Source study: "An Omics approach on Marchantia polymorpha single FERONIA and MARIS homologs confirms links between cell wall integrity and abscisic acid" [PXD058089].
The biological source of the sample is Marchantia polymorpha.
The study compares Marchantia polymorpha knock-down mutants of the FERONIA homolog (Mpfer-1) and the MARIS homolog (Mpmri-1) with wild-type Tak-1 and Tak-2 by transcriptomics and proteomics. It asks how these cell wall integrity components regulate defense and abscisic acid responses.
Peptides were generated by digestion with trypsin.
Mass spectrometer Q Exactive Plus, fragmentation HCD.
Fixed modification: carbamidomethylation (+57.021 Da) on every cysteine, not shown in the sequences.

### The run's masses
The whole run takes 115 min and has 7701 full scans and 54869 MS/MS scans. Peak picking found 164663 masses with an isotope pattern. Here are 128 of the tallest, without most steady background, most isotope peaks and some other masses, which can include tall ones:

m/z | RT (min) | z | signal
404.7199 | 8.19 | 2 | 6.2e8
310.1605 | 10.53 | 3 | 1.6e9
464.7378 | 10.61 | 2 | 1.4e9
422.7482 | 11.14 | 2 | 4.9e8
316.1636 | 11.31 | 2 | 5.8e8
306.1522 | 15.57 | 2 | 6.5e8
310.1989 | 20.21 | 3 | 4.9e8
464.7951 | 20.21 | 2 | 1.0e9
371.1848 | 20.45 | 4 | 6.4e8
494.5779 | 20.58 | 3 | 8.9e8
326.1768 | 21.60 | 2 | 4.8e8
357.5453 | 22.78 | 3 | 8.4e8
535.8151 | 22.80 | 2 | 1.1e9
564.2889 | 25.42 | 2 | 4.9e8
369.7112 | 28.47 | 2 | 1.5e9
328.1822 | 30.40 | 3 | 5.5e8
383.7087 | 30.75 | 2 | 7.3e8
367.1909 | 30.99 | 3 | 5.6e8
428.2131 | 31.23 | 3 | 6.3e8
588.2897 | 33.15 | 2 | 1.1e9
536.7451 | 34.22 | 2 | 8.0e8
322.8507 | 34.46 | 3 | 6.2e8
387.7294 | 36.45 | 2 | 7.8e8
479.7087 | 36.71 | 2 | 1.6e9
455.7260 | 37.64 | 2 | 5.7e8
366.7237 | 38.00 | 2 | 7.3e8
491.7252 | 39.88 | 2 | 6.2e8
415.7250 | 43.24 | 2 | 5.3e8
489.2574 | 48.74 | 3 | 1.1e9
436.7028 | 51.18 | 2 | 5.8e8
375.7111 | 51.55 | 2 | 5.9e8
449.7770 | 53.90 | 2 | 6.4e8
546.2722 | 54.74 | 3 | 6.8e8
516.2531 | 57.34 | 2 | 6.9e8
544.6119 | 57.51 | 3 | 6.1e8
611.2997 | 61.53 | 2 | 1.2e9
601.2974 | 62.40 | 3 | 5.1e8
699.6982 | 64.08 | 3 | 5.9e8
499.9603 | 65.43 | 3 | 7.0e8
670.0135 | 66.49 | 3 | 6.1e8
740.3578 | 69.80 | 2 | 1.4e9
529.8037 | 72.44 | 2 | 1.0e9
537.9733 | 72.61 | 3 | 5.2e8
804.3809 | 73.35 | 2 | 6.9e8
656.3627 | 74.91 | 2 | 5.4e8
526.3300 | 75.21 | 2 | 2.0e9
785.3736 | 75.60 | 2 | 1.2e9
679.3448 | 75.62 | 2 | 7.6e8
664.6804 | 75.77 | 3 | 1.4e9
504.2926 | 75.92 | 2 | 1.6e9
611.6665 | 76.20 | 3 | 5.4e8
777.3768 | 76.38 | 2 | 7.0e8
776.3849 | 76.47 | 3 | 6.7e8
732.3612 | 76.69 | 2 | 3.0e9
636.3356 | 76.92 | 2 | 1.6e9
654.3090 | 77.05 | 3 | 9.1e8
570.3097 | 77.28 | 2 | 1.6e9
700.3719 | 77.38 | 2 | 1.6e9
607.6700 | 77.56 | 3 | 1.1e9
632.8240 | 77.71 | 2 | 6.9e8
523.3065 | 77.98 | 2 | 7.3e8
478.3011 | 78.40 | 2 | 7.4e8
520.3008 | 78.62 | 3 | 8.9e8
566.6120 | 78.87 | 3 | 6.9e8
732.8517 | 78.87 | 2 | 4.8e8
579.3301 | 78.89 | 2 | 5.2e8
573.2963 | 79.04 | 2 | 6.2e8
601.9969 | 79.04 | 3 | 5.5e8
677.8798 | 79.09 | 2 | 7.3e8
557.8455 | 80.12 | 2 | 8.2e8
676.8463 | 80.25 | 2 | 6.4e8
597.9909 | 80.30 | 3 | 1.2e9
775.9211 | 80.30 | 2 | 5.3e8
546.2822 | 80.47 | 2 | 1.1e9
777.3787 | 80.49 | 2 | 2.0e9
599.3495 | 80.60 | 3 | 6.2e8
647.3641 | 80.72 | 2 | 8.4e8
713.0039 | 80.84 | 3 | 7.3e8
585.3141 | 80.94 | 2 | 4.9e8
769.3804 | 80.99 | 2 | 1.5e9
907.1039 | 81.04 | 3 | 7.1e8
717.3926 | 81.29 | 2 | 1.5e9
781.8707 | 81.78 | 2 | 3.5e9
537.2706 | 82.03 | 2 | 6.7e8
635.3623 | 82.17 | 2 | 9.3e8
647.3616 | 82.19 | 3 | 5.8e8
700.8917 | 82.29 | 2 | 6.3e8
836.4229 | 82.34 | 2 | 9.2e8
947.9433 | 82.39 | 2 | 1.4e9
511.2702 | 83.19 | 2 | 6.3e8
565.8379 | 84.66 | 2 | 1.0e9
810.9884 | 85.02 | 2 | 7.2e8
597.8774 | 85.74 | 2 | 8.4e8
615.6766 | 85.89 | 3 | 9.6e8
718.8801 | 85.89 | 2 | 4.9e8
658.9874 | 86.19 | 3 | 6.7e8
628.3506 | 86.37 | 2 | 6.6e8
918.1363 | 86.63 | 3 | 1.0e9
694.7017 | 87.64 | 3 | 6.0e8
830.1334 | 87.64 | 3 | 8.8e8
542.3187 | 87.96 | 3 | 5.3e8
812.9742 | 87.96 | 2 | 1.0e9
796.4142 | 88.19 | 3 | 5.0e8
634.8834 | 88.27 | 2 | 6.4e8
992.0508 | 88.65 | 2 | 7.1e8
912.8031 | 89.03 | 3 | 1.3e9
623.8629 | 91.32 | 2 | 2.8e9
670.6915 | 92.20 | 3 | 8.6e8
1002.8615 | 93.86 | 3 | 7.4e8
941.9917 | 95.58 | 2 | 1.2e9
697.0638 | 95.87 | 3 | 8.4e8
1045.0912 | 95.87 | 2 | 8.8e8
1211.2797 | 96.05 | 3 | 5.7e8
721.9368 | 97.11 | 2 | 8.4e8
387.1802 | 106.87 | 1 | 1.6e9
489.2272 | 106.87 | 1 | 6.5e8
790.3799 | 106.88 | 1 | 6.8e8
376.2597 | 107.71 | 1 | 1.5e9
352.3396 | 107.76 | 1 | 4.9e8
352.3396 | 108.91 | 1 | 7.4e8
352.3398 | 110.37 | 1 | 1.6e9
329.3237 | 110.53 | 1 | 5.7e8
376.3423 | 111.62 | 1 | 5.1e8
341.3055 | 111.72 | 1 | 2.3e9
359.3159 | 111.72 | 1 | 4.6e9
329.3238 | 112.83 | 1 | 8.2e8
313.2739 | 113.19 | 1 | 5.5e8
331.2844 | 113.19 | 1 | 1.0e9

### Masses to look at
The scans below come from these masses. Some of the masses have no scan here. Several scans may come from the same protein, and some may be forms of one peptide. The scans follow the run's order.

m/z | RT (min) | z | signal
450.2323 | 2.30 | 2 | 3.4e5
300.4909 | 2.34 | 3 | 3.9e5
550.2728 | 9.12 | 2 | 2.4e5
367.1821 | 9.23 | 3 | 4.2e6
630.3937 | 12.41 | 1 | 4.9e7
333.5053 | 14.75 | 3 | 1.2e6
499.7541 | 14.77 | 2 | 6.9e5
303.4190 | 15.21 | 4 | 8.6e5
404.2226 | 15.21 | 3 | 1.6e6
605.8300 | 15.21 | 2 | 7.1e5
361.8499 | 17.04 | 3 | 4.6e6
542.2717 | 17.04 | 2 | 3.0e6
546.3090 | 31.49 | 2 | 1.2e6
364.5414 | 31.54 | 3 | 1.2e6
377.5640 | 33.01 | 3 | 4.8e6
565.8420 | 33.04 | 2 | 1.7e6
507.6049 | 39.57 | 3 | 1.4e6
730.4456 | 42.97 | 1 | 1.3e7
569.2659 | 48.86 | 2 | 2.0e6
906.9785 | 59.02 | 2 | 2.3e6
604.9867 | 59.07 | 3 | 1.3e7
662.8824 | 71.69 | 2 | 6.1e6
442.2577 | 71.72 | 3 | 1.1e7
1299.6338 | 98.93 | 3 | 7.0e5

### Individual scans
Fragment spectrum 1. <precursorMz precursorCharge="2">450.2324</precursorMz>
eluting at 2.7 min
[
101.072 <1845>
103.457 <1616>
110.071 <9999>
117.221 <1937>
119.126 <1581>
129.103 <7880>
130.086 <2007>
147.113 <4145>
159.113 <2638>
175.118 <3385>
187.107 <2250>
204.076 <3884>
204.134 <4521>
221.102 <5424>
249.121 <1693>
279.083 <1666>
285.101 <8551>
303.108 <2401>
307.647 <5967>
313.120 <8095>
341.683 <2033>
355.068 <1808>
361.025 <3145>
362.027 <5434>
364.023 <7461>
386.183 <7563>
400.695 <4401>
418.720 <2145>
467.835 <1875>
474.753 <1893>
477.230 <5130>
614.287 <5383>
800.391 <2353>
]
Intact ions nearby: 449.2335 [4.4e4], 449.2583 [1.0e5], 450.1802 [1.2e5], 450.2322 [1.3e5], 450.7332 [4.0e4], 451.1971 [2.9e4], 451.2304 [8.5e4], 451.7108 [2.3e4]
Peptide call: VSVHGSEGK, probability 95%
Protein: HTH OST-type domain-containing protein (AXG93_961s1250, A0A176VRC5)
Peak identities:
147.113: y1 +K
204.134: y2 +G
477.230: y5 +GSE
614.287: y6 +H
307.647: y6 2+
800.391: y8 +SV
400.695: y8 2+
187.107: b2 +VS
129.103: y1-H2O
130.086: y1-NH3
159.113: a2
110.071: immonium H

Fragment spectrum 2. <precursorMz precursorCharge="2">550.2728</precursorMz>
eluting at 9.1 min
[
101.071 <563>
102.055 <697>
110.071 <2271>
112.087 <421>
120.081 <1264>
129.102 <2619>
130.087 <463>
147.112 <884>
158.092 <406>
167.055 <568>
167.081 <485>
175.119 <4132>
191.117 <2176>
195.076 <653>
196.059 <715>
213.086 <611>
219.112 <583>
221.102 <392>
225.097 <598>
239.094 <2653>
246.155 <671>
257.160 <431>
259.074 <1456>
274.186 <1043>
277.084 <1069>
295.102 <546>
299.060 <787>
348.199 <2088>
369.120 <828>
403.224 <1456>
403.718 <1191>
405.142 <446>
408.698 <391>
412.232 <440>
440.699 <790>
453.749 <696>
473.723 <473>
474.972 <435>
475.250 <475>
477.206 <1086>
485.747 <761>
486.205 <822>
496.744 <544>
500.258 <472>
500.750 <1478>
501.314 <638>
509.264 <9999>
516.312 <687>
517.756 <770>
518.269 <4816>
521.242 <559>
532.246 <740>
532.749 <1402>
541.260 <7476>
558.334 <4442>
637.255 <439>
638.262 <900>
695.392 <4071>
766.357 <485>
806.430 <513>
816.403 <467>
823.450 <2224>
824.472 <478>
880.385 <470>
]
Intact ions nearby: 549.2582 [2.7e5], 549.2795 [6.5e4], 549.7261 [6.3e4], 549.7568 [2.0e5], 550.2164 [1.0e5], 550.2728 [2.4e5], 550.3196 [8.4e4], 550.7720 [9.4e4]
Peptide call: EM[Oxidation]QHGNIVR, probability 90%
Protein: cyclin-dependent kinase (MARPO_0031s0083, A0A2R6X7P1)
Peak identities:
175.119: y1 +R
274.186: y2 +V
501.314: y4 +NI
558.334: y5 +G
695.392: y6 +H
348.199: y6 2+
823.450: y7 +Q
412.232: y7 2+
485.747: y8 2+ +M[Oxidation]
277.084: b2 +EM[Oxidation]
405.142: b3 +Q
158.092: y1-NH3
257.160: y2-NH3
806.430: y7-NH3
403.718: y7-NH3 2+
453.749: y8-CH4SO 2+
213.086: b2-CH4SO
259.074: b2-H2O
102.055: a1
518.269: parent-CH4SO 2+
541.260: parent-H2O 2+
101.071: immonium Q
110.071: immonium H
112.087: immonium R-NH3

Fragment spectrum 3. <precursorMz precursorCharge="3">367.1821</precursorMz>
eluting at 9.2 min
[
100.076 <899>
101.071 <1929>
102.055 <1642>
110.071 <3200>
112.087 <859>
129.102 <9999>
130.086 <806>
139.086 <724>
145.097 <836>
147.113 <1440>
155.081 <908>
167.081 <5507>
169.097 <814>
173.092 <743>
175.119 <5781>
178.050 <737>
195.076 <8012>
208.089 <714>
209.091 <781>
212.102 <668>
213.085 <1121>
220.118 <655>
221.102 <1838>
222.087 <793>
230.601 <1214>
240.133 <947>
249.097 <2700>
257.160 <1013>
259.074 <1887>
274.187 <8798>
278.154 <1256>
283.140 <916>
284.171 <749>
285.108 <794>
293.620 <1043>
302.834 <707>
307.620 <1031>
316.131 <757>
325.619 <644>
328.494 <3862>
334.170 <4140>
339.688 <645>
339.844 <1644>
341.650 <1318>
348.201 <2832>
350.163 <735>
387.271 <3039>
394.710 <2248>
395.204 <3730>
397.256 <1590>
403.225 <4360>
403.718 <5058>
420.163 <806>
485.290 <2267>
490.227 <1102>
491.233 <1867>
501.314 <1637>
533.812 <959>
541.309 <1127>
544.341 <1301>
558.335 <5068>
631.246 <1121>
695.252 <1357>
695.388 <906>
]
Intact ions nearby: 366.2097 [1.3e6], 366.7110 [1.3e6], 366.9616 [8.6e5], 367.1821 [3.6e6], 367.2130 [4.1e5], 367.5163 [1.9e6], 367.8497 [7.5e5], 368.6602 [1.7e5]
Same neutral mass as scan 2, in a different charge state and at about the same time. Shared peaks include that scan's y1, y2, y4, y5, y6 and y6 2+.
Peptide call: EM[Oxidation]QHGNIVR, probability 99%
Protein: cyclin-dependent kinase (MARPO_0031s0083, A0A2R6X7P1)
Peak identities:
175.119: y1 +R
274.187: y2 +V
387.271: y3 +I
501.314: y4 +N
558.335: y5 +G
695.388: y6 +H
348.201: y6 2+
257.160: y2-NH3
541.309: y5-NH3
339.688: y6-NH3 2+
403.718: y7-NH3 2+
213.085: b2-CH4SO
259.074: b2-H2O
695.252: b6-H2O
102.055: a1
101.071: immonium Q
110.071: immonium H
112.087: immonium R-NH3

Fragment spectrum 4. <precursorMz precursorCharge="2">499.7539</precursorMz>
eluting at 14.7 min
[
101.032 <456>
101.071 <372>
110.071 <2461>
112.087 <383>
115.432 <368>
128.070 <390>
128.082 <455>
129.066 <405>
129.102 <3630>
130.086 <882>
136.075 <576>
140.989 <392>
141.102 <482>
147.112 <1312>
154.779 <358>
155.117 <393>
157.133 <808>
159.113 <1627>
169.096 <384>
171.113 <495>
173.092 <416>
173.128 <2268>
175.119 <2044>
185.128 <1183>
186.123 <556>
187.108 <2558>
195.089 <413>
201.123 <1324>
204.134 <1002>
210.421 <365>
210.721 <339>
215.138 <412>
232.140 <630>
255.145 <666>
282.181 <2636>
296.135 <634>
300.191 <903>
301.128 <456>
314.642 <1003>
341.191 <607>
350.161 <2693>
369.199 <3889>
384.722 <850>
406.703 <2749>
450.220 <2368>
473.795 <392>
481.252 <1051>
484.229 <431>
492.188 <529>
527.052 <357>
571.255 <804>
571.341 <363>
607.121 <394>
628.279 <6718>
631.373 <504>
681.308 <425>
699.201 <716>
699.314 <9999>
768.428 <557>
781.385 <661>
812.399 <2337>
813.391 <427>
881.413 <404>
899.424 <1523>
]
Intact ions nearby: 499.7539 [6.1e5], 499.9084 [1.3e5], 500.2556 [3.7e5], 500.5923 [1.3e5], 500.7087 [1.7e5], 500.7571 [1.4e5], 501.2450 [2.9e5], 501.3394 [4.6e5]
Peptide call: VSIAGSDHGR, probability 99%
Protein: HTH OST-type domain-containing protein (AXG93_961s1250, A0A176VRC5)
Peak identities:
175.119: y1 +R
232.140: y2 +G
369.199: y3 +H
484.229: y4 +D
571.255: y5 +S
628.279: y6 +G
314.642: y6 2+
699.314: y7 +A
350.161: y7 2+
812.399: y8 +I
406.703: y8 2+
899.424: y9 +S
450.220: y9 2+
187.108: b2 +VS
300.191: b3 +I
681.308: y7-H2O
881.413: y9-H2O
169.096: b2-H2O
282.181: b3-H2O
159.113: a2
101.071: internal AG-CO
129.066: internal AG
157.133: internal IA-CO
173.128: internal SI-CO
185.128: internal IA
195.089: internal HG
201.123: internal SI
110.071: immonium H
112.087: immonium R-NH3

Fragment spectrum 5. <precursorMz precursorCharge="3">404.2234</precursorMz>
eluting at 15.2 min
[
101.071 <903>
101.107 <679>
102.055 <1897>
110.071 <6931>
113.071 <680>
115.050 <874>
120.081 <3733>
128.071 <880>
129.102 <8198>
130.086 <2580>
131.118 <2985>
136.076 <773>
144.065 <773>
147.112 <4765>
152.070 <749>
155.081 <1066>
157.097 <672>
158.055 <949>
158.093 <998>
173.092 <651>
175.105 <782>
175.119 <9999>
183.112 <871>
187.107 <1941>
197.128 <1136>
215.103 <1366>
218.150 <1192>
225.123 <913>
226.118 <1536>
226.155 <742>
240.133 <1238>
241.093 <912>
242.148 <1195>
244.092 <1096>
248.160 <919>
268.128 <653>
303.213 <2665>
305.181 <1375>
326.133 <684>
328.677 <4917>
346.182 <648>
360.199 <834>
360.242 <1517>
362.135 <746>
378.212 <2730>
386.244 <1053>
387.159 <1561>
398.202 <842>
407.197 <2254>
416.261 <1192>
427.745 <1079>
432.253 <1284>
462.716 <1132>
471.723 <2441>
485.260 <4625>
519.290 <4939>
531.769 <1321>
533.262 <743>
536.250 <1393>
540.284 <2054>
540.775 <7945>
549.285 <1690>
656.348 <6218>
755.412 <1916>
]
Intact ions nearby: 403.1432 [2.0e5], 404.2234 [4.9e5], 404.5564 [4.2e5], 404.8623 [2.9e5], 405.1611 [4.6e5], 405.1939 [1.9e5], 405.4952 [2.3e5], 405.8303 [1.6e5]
Peptide call: LQDVVHSEKR, probability 99%
Protein: cyclin-dependent kinase (MARPO_0031s0083, A0A2R6X7P1)
Peak identities:
175.119: y1 +R
303.213: y2 +K
432.253: y3 +E
519.290: y4 +S
656.348: y5 +H
328.677: y5 2+
755.412: y6 +V
378.212: y6 2+
427.745: y7 2+ +V
485.260: y8 2+ +D
549.285: y9 2+ +Q
242.148: b2 +LQ
158.093: y1-NH3
540.284: y9-H2O 2+
540.775: y9-NH3 2+
225.123: b2-NH3
187.107: internal DV-CO
215.103: internal DV
244.092: internal QD
101.071: immonium Q
101.107: immonium K
102.055: immonium E
110.071: immonium H

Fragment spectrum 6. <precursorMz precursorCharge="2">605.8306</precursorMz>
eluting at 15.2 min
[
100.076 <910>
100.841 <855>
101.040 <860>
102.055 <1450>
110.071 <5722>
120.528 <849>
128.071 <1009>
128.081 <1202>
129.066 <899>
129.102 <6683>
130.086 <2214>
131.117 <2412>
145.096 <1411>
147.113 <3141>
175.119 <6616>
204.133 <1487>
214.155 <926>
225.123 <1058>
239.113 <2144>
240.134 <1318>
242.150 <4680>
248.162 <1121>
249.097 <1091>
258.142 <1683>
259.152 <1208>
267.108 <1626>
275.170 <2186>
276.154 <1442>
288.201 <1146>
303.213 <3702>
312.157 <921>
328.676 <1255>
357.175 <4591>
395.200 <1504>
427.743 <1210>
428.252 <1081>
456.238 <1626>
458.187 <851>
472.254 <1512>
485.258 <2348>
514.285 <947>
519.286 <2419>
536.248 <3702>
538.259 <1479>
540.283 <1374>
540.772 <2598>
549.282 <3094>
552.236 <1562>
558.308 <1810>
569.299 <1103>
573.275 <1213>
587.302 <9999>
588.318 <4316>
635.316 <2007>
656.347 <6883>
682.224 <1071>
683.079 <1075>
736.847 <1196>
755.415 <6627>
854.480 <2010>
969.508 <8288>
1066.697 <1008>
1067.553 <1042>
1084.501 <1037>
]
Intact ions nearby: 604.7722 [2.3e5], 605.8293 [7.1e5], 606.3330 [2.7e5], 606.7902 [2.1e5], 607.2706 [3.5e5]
The same neutral mass as scan 5, in a different charge state and at about the same time. Recurring here: that scan's y2, y4, y5, y5 2+, y6, y7 2+, y8 2+ and y9 2+.
Peptide call: LQDVVHSEKR, probability 99%
Protein: cyclin-dependent kinase (MARPO_0031s0083, A0A2R6X7P1)
Peak identities:
175.119: y1 +R
303.213: y2 +K
519.286: y4 +SE
656.347: y5 +H
328.676: y5 2+
755.415: y6 +V
854.480: y7 +V
427.743: y7 2+
969.508: y8 +D
485.258: y8 2+
549.282: y9 2+ +Q
242.150: b2 +LQ
357.175: b3 +D
456.238: b4 +V
540.283: y9-H2O 2+
540.772: y9-NH3 2+
225.123: b2-NH3
214.155: a2
428.252: a4
240.134: internal EK-H2O
258.142: internal EK
102.055: immonium E
110.071: immonium H

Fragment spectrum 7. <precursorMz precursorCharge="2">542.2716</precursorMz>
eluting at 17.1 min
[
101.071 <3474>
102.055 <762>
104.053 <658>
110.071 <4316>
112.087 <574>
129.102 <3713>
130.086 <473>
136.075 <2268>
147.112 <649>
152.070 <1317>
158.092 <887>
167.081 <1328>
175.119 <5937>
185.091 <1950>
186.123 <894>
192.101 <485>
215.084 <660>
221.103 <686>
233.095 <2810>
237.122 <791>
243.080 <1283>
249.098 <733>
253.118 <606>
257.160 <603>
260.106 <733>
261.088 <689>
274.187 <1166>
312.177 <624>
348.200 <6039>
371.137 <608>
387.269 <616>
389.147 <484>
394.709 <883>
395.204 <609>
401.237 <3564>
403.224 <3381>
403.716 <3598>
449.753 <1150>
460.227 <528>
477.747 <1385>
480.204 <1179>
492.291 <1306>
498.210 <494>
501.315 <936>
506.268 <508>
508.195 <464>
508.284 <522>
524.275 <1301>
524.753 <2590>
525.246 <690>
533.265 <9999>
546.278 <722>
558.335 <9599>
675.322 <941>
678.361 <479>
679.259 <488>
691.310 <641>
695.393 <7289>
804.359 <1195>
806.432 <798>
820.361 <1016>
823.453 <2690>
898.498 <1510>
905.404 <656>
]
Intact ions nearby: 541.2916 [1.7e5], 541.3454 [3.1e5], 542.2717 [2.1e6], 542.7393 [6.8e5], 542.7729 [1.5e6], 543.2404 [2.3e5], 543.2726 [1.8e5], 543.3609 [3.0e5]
Compared with scan 3, the neutral mass is about 16.00 Da lighter. Shared peaks include that scan's y1, y2, y3, y4, y5, y6 and y6 2+.
Peptide call: EMQHGNIVR, probability 99%
Protein: cyclin-dependent kinase (MARPO_0031s0083, A0A2R6X7P1)
Peak identities:
175.119: y1 +R
274.187: y2 +V
387.269: y3 +I
501.315: y4 +N
558.335: y5 +G
695.393: y6 +H
348.200: y6 2+
823.453: y7 +Q
477.747: y8 2+ +M
261.088: b2 +EM
389.147: b3 +Q
158.092: y1-NH3
257.160: y2-NH3
678.361: y6-NH3
806.432: y7-NH3
403.716: y7-NH3 2+
243.080: b2-H2O
371.137: b3-H2O
508.195: b4-H2O
679.259: b6-H2O
102.055: a1
233.095: a2
533.265: parent-H2O 2+
260.106: internal MQ
101.071: immonium Q
104.053: immonium M
110.071: immonium H
112.087: immonium R-NH3

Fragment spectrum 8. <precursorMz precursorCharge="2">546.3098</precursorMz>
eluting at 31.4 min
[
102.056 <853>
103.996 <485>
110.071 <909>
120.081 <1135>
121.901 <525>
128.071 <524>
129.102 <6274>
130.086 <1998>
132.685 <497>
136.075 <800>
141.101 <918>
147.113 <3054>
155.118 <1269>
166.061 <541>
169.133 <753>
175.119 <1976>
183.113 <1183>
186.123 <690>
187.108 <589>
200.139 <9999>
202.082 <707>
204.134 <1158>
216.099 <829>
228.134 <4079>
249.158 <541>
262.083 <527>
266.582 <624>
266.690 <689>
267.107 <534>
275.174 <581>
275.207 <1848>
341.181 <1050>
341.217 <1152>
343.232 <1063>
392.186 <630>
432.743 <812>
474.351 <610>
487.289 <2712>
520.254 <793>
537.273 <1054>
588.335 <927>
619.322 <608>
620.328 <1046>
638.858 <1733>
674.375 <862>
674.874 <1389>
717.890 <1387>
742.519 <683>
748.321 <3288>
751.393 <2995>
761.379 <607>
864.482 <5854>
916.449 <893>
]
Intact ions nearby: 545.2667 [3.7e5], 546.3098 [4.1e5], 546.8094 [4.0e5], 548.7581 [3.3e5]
Peptide call: NIIYTPDKK, probability 99%
Protein: HTH OST-type domain-containing protein (AXG93_961s1250, A0A176VRC5)
Peak identities:
147.113: y1 +K
275.207: y2 +K
487.289: y4 +PD
588.335: y5 +T
751.393: y6 +Y
864.482: y7 +I
432.743: y7 2+
228.134: b2 +NI
341.217: b3 +I
129.102: y1-H2O
130.086: y1-NH3
200.139: a2
341.181: internal PDK
136.075: immonium Y

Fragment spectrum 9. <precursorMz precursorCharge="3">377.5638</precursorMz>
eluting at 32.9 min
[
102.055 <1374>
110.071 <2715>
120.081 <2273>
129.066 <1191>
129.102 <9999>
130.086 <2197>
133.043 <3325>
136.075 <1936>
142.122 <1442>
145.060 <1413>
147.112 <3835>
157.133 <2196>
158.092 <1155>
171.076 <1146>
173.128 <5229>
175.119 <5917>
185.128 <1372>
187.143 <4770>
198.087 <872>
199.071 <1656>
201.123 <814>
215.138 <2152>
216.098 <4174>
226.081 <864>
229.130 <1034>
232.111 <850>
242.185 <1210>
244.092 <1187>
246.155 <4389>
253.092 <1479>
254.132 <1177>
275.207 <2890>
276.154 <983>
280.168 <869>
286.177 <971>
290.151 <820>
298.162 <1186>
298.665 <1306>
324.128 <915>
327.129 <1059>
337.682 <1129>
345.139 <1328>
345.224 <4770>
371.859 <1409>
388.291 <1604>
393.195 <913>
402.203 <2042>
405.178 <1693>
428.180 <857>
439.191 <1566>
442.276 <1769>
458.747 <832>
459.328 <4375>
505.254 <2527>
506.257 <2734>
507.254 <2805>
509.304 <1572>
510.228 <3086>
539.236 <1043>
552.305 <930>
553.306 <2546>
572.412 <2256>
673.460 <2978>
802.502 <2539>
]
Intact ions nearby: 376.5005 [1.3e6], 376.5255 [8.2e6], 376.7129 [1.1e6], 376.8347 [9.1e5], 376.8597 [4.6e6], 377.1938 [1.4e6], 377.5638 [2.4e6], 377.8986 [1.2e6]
Peptide call: ITNETIALKK, probability 99%
Protein: cyclin-dependent kinase (MARPO_0031s0083, A0A2R6X7P1)
Peak identities:
147.112: y1 +K
275.207: y2 +K
388.291: y3 +L
459.328: y4 +A
572.412: y5 +I
673.460: y6 +T
802.502: y7 +E
509.304: y9 2+ +TN
215.138: b2 +IT
129.102: y1-H2O
130.086: y1-NH3
187.143: a2
286.177: internal TIA
327.129: internal TNE-H2O
345.139: internal TNE
102.055: immonium E
Further peaks fit a co-eluting peptide: SVHDALCVAR (3+), giving y1 175.119, y2 246.155, y3 345.224, b4 439.191, y4 505.254, b5 510.228

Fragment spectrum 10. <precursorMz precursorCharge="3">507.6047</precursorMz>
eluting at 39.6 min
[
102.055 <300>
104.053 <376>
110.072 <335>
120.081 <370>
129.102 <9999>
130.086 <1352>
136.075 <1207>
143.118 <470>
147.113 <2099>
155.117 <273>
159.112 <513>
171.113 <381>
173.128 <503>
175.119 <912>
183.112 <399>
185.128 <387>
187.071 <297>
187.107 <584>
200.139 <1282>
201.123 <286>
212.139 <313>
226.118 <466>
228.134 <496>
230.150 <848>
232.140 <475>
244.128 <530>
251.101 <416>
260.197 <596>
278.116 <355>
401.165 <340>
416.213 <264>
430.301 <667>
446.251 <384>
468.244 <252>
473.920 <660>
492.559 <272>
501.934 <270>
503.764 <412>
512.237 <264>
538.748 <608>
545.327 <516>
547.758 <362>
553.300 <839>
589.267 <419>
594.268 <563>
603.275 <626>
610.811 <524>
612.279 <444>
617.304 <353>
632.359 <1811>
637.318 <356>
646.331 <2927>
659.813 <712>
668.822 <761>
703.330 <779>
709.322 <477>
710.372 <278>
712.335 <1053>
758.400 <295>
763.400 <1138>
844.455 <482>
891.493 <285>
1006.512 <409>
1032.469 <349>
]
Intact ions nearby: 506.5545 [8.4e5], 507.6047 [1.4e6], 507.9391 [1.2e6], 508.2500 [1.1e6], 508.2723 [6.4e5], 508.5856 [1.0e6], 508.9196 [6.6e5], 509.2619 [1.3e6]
Peptide call: KTDAVMLATAEDKK, probability 90%
Protein: Uncharacterized protein (AXG93_2904s1000, A0A176VQC2)
Peak identities:
147.113: y1 +K
1006.512: y9
503.764: y9 2+
553.300: y10 2+ +V
230.150: b2 +KT
416.213: b4 +DA
129.102: y1-H2O
130.086: y1-NH3
187.107: y3-NH3 2+
637.318: y12-H2O 2+
212.139: b2-H2O
501.934: parent-NH3 3+
226.118: internal ATA-H2O
244.128: internal ATA
102.055: immonium E
104.053: immonium M

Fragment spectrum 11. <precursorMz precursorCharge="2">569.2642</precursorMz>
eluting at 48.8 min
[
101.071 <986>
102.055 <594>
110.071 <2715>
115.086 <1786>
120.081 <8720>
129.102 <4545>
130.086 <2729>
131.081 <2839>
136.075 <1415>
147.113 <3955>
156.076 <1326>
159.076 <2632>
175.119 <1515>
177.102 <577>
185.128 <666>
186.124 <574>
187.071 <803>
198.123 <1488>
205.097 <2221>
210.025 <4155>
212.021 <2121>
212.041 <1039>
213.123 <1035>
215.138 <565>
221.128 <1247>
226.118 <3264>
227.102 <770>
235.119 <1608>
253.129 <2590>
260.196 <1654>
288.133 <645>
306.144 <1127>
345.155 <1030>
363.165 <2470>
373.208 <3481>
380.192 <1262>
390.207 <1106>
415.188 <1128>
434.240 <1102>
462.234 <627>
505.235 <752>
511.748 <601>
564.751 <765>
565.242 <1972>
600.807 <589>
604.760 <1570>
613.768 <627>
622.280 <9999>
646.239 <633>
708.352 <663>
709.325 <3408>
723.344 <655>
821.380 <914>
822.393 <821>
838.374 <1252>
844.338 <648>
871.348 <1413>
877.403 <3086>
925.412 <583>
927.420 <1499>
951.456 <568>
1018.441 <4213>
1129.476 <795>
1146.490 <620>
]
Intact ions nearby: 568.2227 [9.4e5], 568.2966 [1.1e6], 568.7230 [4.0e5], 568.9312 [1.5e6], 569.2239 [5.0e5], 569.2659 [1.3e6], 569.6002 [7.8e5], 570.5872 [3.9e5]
Peptide call: DALDHEYFK, probability 99%
Protein: cyclin-dependent kinase (MARPO_0031s0083, A0A2R6X7P1)
Peak identities:
147.113: y1 +K
723.344: y5
838.374: y6 +D
951.456: y7 +L
511.748: y8 2+ +A
187.071: b2 +DA
415.188: b4 +LD
844.338: b7 +HEY
129.102: y1-H2O
130.086: y1-NH3
159.076: a2
102.055: immonium E
110.071: immonium H
120.081: immonium F
136.075: immonium Y

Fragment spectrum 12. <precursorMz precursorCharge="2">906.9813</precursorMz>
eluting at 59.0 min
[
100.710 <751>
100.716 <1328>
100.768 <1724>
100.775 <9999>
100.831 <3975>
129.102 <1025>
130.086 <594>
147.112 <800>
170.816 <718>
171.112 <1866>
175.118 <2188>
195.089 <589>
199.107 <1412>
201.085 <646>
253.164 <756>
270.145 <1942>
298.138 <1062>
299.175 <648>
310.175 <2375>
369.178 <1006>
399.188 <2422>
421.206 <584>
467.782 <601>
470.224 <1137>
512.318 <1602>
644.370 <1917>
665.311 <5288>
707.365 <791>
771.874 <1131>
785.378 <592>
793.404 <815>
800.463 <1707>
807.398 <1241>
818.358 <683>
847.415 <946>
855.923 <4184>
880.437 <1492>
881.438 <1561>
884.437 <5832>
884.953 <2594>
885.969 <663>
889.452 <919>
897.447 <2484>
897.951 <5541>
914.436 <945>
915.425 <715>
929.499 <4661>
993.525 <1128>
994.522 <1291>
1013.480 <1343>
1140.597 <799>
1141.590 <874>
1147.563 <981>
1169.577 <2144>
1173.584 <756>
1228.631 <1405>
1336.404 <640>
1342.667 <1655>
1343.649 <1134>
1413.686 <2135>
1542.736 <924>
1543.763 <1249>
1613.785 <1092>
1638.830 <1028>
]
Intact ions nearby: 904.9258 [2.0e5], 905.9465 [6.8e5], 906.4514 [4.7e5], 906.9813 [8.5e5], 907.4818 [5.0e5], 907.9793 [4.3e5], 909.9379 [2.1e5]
Peptide call: IRLEQEDEGVPSTAIR, probability 90%
Protein: cyclin-dependent kinase (MARPO_0031s0083, A0A2R6X7P1)
Peak identities:
175.118: y1 +R
644.370: y6
800.463: y8 +GV
929.499: y9 +E
1173.584: y11 +ED
1543.763: y14 +LEQ
512.318: b4
884.437: b7 +QED
1013.480: b8 +E
1169.577: b10 +GV
1638.830: b15
253.164: b2-NH3

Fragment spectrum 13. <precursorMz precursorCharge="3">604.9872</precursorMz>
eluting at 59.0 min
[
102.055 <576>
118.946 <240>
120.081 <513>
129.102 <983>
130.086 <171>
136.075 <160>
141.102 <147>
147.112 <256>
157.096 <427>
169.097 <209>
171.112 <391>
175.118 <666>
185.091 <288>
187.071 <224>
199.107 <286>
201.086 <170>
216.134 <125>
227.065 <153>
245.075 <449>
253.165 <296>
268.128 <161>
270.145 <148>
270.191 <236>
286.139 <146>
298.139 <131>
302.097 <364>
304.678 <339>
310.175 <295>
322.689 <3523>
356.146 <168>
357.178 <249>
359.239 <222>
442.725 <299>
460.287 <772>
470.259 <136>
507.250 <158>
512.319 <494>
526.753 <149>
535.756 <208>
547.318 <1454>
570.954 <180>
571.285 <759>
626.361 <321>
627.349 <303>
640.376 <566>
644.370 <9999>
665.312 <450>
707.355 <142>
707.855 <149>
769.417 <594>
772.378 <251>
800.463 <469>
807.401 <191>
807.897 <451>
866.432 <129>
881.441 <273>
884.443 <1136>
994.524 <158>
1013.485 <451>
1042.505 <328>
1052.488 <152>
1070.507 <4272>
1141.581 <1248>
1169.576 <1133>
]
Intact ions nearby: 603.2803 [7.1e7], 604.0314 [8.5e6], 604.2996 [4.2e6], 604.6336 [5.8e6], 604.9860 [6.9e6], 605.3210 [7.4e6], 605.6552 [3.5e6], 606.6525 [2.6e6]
The same neutral mass as scan 12, in a different charge state and at about the same time. The peaks in common include scan 12's b4, b7, b8, b10, y1, y6 and y8.
Peptide call: IRLEQEDEGVPSTAIR, probability 99%
Protein: cyclin-dependent kinase (MARPO_0031s0083, A0A2R6X7P1)
Peak identities:
175.118: y1 +R
359.239: y3 +AI
460.287: y4 +T
547.318: y5 +S
644.370: y6 +P
322.689: y6 2+
800.463: y8 +GV
772.378: y14 2+
270.191: b2 +IR
512.319: b4 +LE
640.376: b5 +Q
769.417: b6 +E
884.443: b7 +D
442.725: b7 2+
1013.485: b8 +E
507.250: b8 2+
1070.507: b9 +G
535.756: b9 2+
1169.576: b10 +V
626.361: y6-H2O
627.349: y6-NH3
253.165: b2-NH3
866.432: b7-H2O
1052.488: b9-H2O
526.753: b9-H2O 2+
1141.581: a10
129.102: internal GV-CO
157.096: internal GV
185.091: internal PS
187.071: internal EG
227.065: internal ED-H2O
245.075: internal ED
268.128: internal EGV-H2O
286.139: internal EGV
302.097: internal DEG
357.178: internal PSTA
470.259: internal PSTAI
102.055: immonium E

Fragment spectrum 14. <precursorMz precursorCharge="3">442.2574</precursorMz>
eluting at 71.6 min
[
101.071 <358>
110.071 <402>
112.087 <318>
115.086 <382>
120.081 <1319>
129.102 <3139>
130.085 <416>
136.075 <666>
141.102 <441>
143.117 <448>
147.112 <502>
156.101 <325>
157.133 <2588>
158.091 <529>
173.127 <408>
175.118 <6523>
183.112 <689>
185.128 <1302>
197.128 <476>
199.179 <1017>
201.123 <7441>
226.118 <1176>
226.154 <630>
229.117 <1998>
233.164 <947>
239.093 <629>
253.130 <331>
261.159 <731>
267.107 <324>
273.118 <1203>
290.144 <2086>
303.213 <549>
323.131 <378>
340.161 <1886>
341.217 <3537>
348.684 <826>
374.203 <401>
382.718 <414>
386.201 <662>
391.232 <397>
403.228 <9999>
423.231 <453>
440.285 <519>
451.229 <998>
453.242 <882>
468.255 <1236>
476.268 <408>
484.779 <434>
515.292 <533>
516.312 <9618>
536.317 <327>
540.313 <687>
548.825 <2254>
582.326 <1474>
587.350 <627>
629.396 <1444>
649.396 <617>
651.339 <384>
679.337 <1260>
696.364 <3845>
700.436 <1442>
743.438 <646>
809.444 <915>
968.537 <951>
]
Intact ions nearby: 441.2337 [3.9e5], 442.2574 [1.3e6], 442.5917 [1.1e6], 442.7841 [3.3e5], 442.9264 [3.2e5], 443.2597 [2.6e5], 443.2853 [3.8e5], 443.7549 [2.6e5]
Peptide call: DLKPQNLLIDR, probability 99%
Protein: cyclin-dependent kinase (MARPO_0031s0083, A0A2R6X7P1)
Peak identities:
175.118: y1 +R
290.144: y2 +D
403.228: y3 +I
516.312: y4 +L
629.396: y5 +L
743.438: y6 +N
484.779: y8 2+ +PQ
548.825: y9 2+ +K
229.117: b2 +DL
582.326: b5 +KPQ
696.364: b6 +N
348.684: b6 2+
809.444: b7 +L
158.091: y1-NH3
273.118: y2-NH3
386.201: y3-NH3
476.268: y8-NH3 2+
540.313: y9-NH3 2+
679.337: b6-NH3
201.123: a2
226.118: internal PQ
226.154: internal KP
340.161: internal PQN
453.242: internal PQNL
468.255: internal KPQN
101.071: immonium Q
112.087: immonium R-NH3
Further peaks fit a co-eluting peptide: AILFVPPK (2+), giving y1 147.112, b2 185.128, y3 341.217, y4 440.285, y5 587.350, y6 700.436

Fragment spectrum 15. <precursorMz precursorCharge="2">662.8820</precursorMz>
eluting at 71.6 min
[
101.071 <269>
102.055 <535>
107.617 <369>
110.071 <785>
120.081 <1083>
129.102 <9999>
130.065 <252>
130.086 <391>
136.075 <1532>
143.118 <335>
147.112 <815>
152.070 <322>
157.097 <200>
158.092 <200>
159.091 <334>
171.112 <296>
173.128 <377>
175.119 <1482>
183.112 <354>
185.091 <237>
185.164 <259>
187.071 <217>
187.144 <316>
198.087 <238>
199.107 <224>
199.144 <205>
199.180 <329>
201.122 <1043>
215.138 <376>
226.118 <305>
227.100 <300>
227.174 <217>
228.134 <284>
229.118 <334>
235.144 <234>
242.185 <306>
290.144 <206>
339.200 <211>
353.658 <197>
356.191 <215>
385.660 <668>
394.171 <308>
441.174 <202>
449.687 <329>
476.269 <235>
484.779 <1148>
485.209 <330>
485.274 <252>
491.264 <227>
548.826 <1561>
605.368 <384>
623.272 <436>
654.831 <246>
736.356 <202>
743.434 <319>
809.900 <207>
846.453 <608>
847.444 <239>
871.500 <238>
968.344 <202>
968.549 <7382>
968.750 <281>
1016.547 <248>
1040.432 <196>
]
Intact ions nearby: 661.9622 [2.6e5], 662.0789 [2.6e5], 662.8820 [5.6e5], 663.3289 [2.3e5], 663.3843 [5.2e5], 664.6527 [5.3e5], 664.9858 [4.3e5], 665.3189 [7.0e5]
Same neutral mass as scan 14, in a different charge state and at about the same time. The peaks in common include that scan's b2, y1, y2, y6, y8 2+ and y9 2+.
Peptide call: DLKPQNLLIDR, probability 99%
Protein: cyclin-dependent kinase (MARPO_0031s0083, A0A2R6X7P1)
Peak identities:
175.119: y1 +R
290.144: y2 +D
743.434: y6
871.500: y7 +Q
968.549: y8 +P
484.779: y8 2+
548.826: y9 2+ +K
605.368: y10 2+ +L
229.118: b2 +DL
158.092: y1-NH3
476.269: y8-NH3 2+
339.200: b3-H2O
201.122: a2
356.191: internal QNL
101.071: immonium Q

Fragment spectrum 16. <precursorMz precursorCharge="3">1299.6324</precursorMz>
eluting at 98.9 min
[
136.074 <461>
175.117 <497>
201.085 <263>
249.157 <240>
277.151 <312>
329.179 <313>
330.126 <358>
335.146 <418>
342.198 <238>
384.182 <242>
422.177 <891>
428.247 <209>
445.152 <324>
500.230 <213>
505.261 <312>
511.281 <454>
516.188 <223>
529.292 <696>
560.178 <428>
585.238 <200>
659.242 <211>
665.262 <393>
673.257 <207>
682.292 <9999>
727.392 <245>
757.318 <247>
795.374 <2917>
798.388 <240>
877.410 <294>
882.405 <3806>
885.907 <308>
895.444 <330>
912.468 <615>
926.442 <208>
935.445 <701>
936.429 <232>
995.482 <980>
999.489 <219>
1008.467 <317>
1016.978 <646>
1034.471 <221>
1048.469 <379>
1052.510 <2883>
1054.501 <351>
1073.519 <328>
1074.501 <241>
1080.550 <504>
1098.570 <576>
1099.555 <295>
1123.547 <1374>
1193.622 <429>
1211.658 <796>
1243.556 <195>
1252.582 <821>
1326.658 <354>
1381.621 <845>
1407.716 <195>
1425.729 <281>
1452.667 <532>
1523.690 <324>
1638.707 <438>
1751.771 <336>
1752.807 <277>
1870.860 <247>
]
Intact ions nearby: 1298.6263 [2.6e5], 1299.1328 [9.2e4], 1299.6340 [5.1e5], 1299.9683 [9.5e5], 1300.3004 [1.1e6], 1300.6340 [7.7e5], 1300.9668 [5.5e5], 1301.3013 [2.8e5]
Peptide call: VTLNTPTGQSVIDVDDDVYILDAAEEAGLSLPYSCR, probability 99%
Protein: Ferredoxin (AXG93_1502s1250, A0A176WFG5)
Peak identities:
175.117: y1 +R
335.146: y2 +C
422.177: y3 +S
585.238: y4 +Y
682.292: y5 +P
795.374: y6 +L
882.405: y7 +S
995.482: y8 +L
1052.510: y9 +G
1123.547: y10 +A
1252.582: y11 +E
1381.621: y12 +E
1452.667: y13 +A
1523.690: y14 +A
1638.707: y15 +D
428.247: b4
529.292: b5 +T
727.392: b7 +PT
912.468: b9 +GQ
999.489: b10 +S
1098.570: b11 +V
1211.658: b12 +I
1425.729: b14 +DV
665.262: y5-NH3
511.281: b5-H2O
895.444: b9-NH3
1080.550: b11-H2O
1752.807: b17-H2O
201.085: internal AE
249.157: internal YI-CO
277.151: internal YI
329.179: internal TLN
330.126: internal DVD
342.198: internal ILD
384.182: internal PTGQ
445.152: internal DVDD
505.261: internal YILD
136.074: immonium Y

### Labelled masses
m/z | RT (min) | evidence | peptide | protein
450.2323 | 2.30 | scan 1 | VSVHGSEGK | HTH OST-type domain-containing protein (A0A176VRC5)
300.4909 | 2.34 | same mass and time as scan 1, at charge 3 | VSVHGSEGK | HTH OST-type domain-containing protein (A0A176VRC5)
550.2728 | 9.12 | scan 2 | EM[Oxidation]QHGNIVR | cyclin-dependent kinase (A0A2R6X7P1)
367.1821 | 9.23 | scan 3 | EM[Oxidation]QHGNIVR | cyclin-dependent kinase (A0A2R6X7P1)
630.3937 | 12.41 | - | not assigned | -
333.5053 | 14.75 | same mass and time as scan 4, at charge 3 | VSIAGSDHGR | HTH OST-type domain-containing protein (A0A176VRC5)
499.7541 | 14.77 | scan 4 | VSIAGSDHGR | HTH OST-type domain-containing protein (A0A176VRC5)
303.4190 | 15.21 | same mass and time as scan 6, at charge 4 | LQDVVHSEKR | cyclin-dependent kinase (A0A2R6X7P1)
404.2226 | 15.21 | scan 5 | LQDVVHSEKR | cyclin-dependent kinase (A0A2R6X7P1)
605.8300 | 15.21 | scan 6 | LQDVVHSEKR | cyclin-dependent kinase (A0A2R6X7P1)
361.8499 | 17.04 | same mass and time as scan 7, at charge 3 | EMQHGNIVR | cyclin-dependent kinase (A0A2R6X7P1)
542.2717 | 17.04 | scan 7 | EMQHGNIVR | cyclin-dependent kinase (A0A2R6X7P1)
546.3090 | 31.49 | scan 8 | NIIYTPDKK | HTH OST-type domain-containing protein (A0A176VRC5)
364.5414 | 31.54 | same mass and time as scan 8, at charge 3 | NIIYTPDKK | HTH OST-type domain-containing protein (A0A176VRC5)
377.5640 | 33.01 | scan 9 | ITNETIALKK | cyclin-dependent kinase (A0A2R6X7P1)
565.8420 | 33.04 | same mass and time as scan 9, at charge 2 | ITNETIALKK | cyclin-dependent kinase (A0A2R6X7P1)
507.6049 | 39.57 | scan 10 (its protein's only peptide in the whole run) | KTDAVMLATAEDKK | Uncharacterized protein (A0A176VQC2) (rests on one peptide)
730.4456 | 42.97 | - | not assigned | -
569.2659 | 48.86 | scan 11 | DALDHEYFK | cyclin-dependent kinase (A0A2R6X7P1)
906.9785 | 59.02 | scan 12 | IRLEQEDEGVPSTAIR | cyclin-dependent kinase (A0A2R6X7P1)
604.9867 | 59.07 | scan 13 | IRLEQEDEGVPSTAIR | cyclin-dependent kinase (A0A2R6X7P1)
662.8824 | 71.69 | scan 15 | DLKPQNLLIDR | cyclin-dependent kinase (A0A2R6X7P1)
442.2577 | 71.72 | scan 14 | DLKPQNLLIDR | cyclin-dependent kinase (A0A2R6X7P1)
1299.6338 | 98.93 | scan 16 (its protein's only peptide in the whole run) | VTLNTPTGQSVIDVDDDVYILDAAEEAGLSLPYSCR | Ferredoxin (A0A176WFG5) (rests on one peptide)

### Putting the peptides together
- Scans 1, 4 and 8: 3 peptides of HTH OST-type domain-containing protein (AXG93_961s1250, A0A176VRC5). These scans cover residues 432-440, 471-480 and 822-830 of its 1874 residues.
- Scans 2, 3, 5, 6, 7, 9, 11, 12, 13, 14 and 15: 6 peptides of cyclin-dependent kinase (MARPO_0031s0083, A0A2R6X7P1). These scans cover residues 25-50, 57-75, 127-137 and 280-288 of its 294 residues.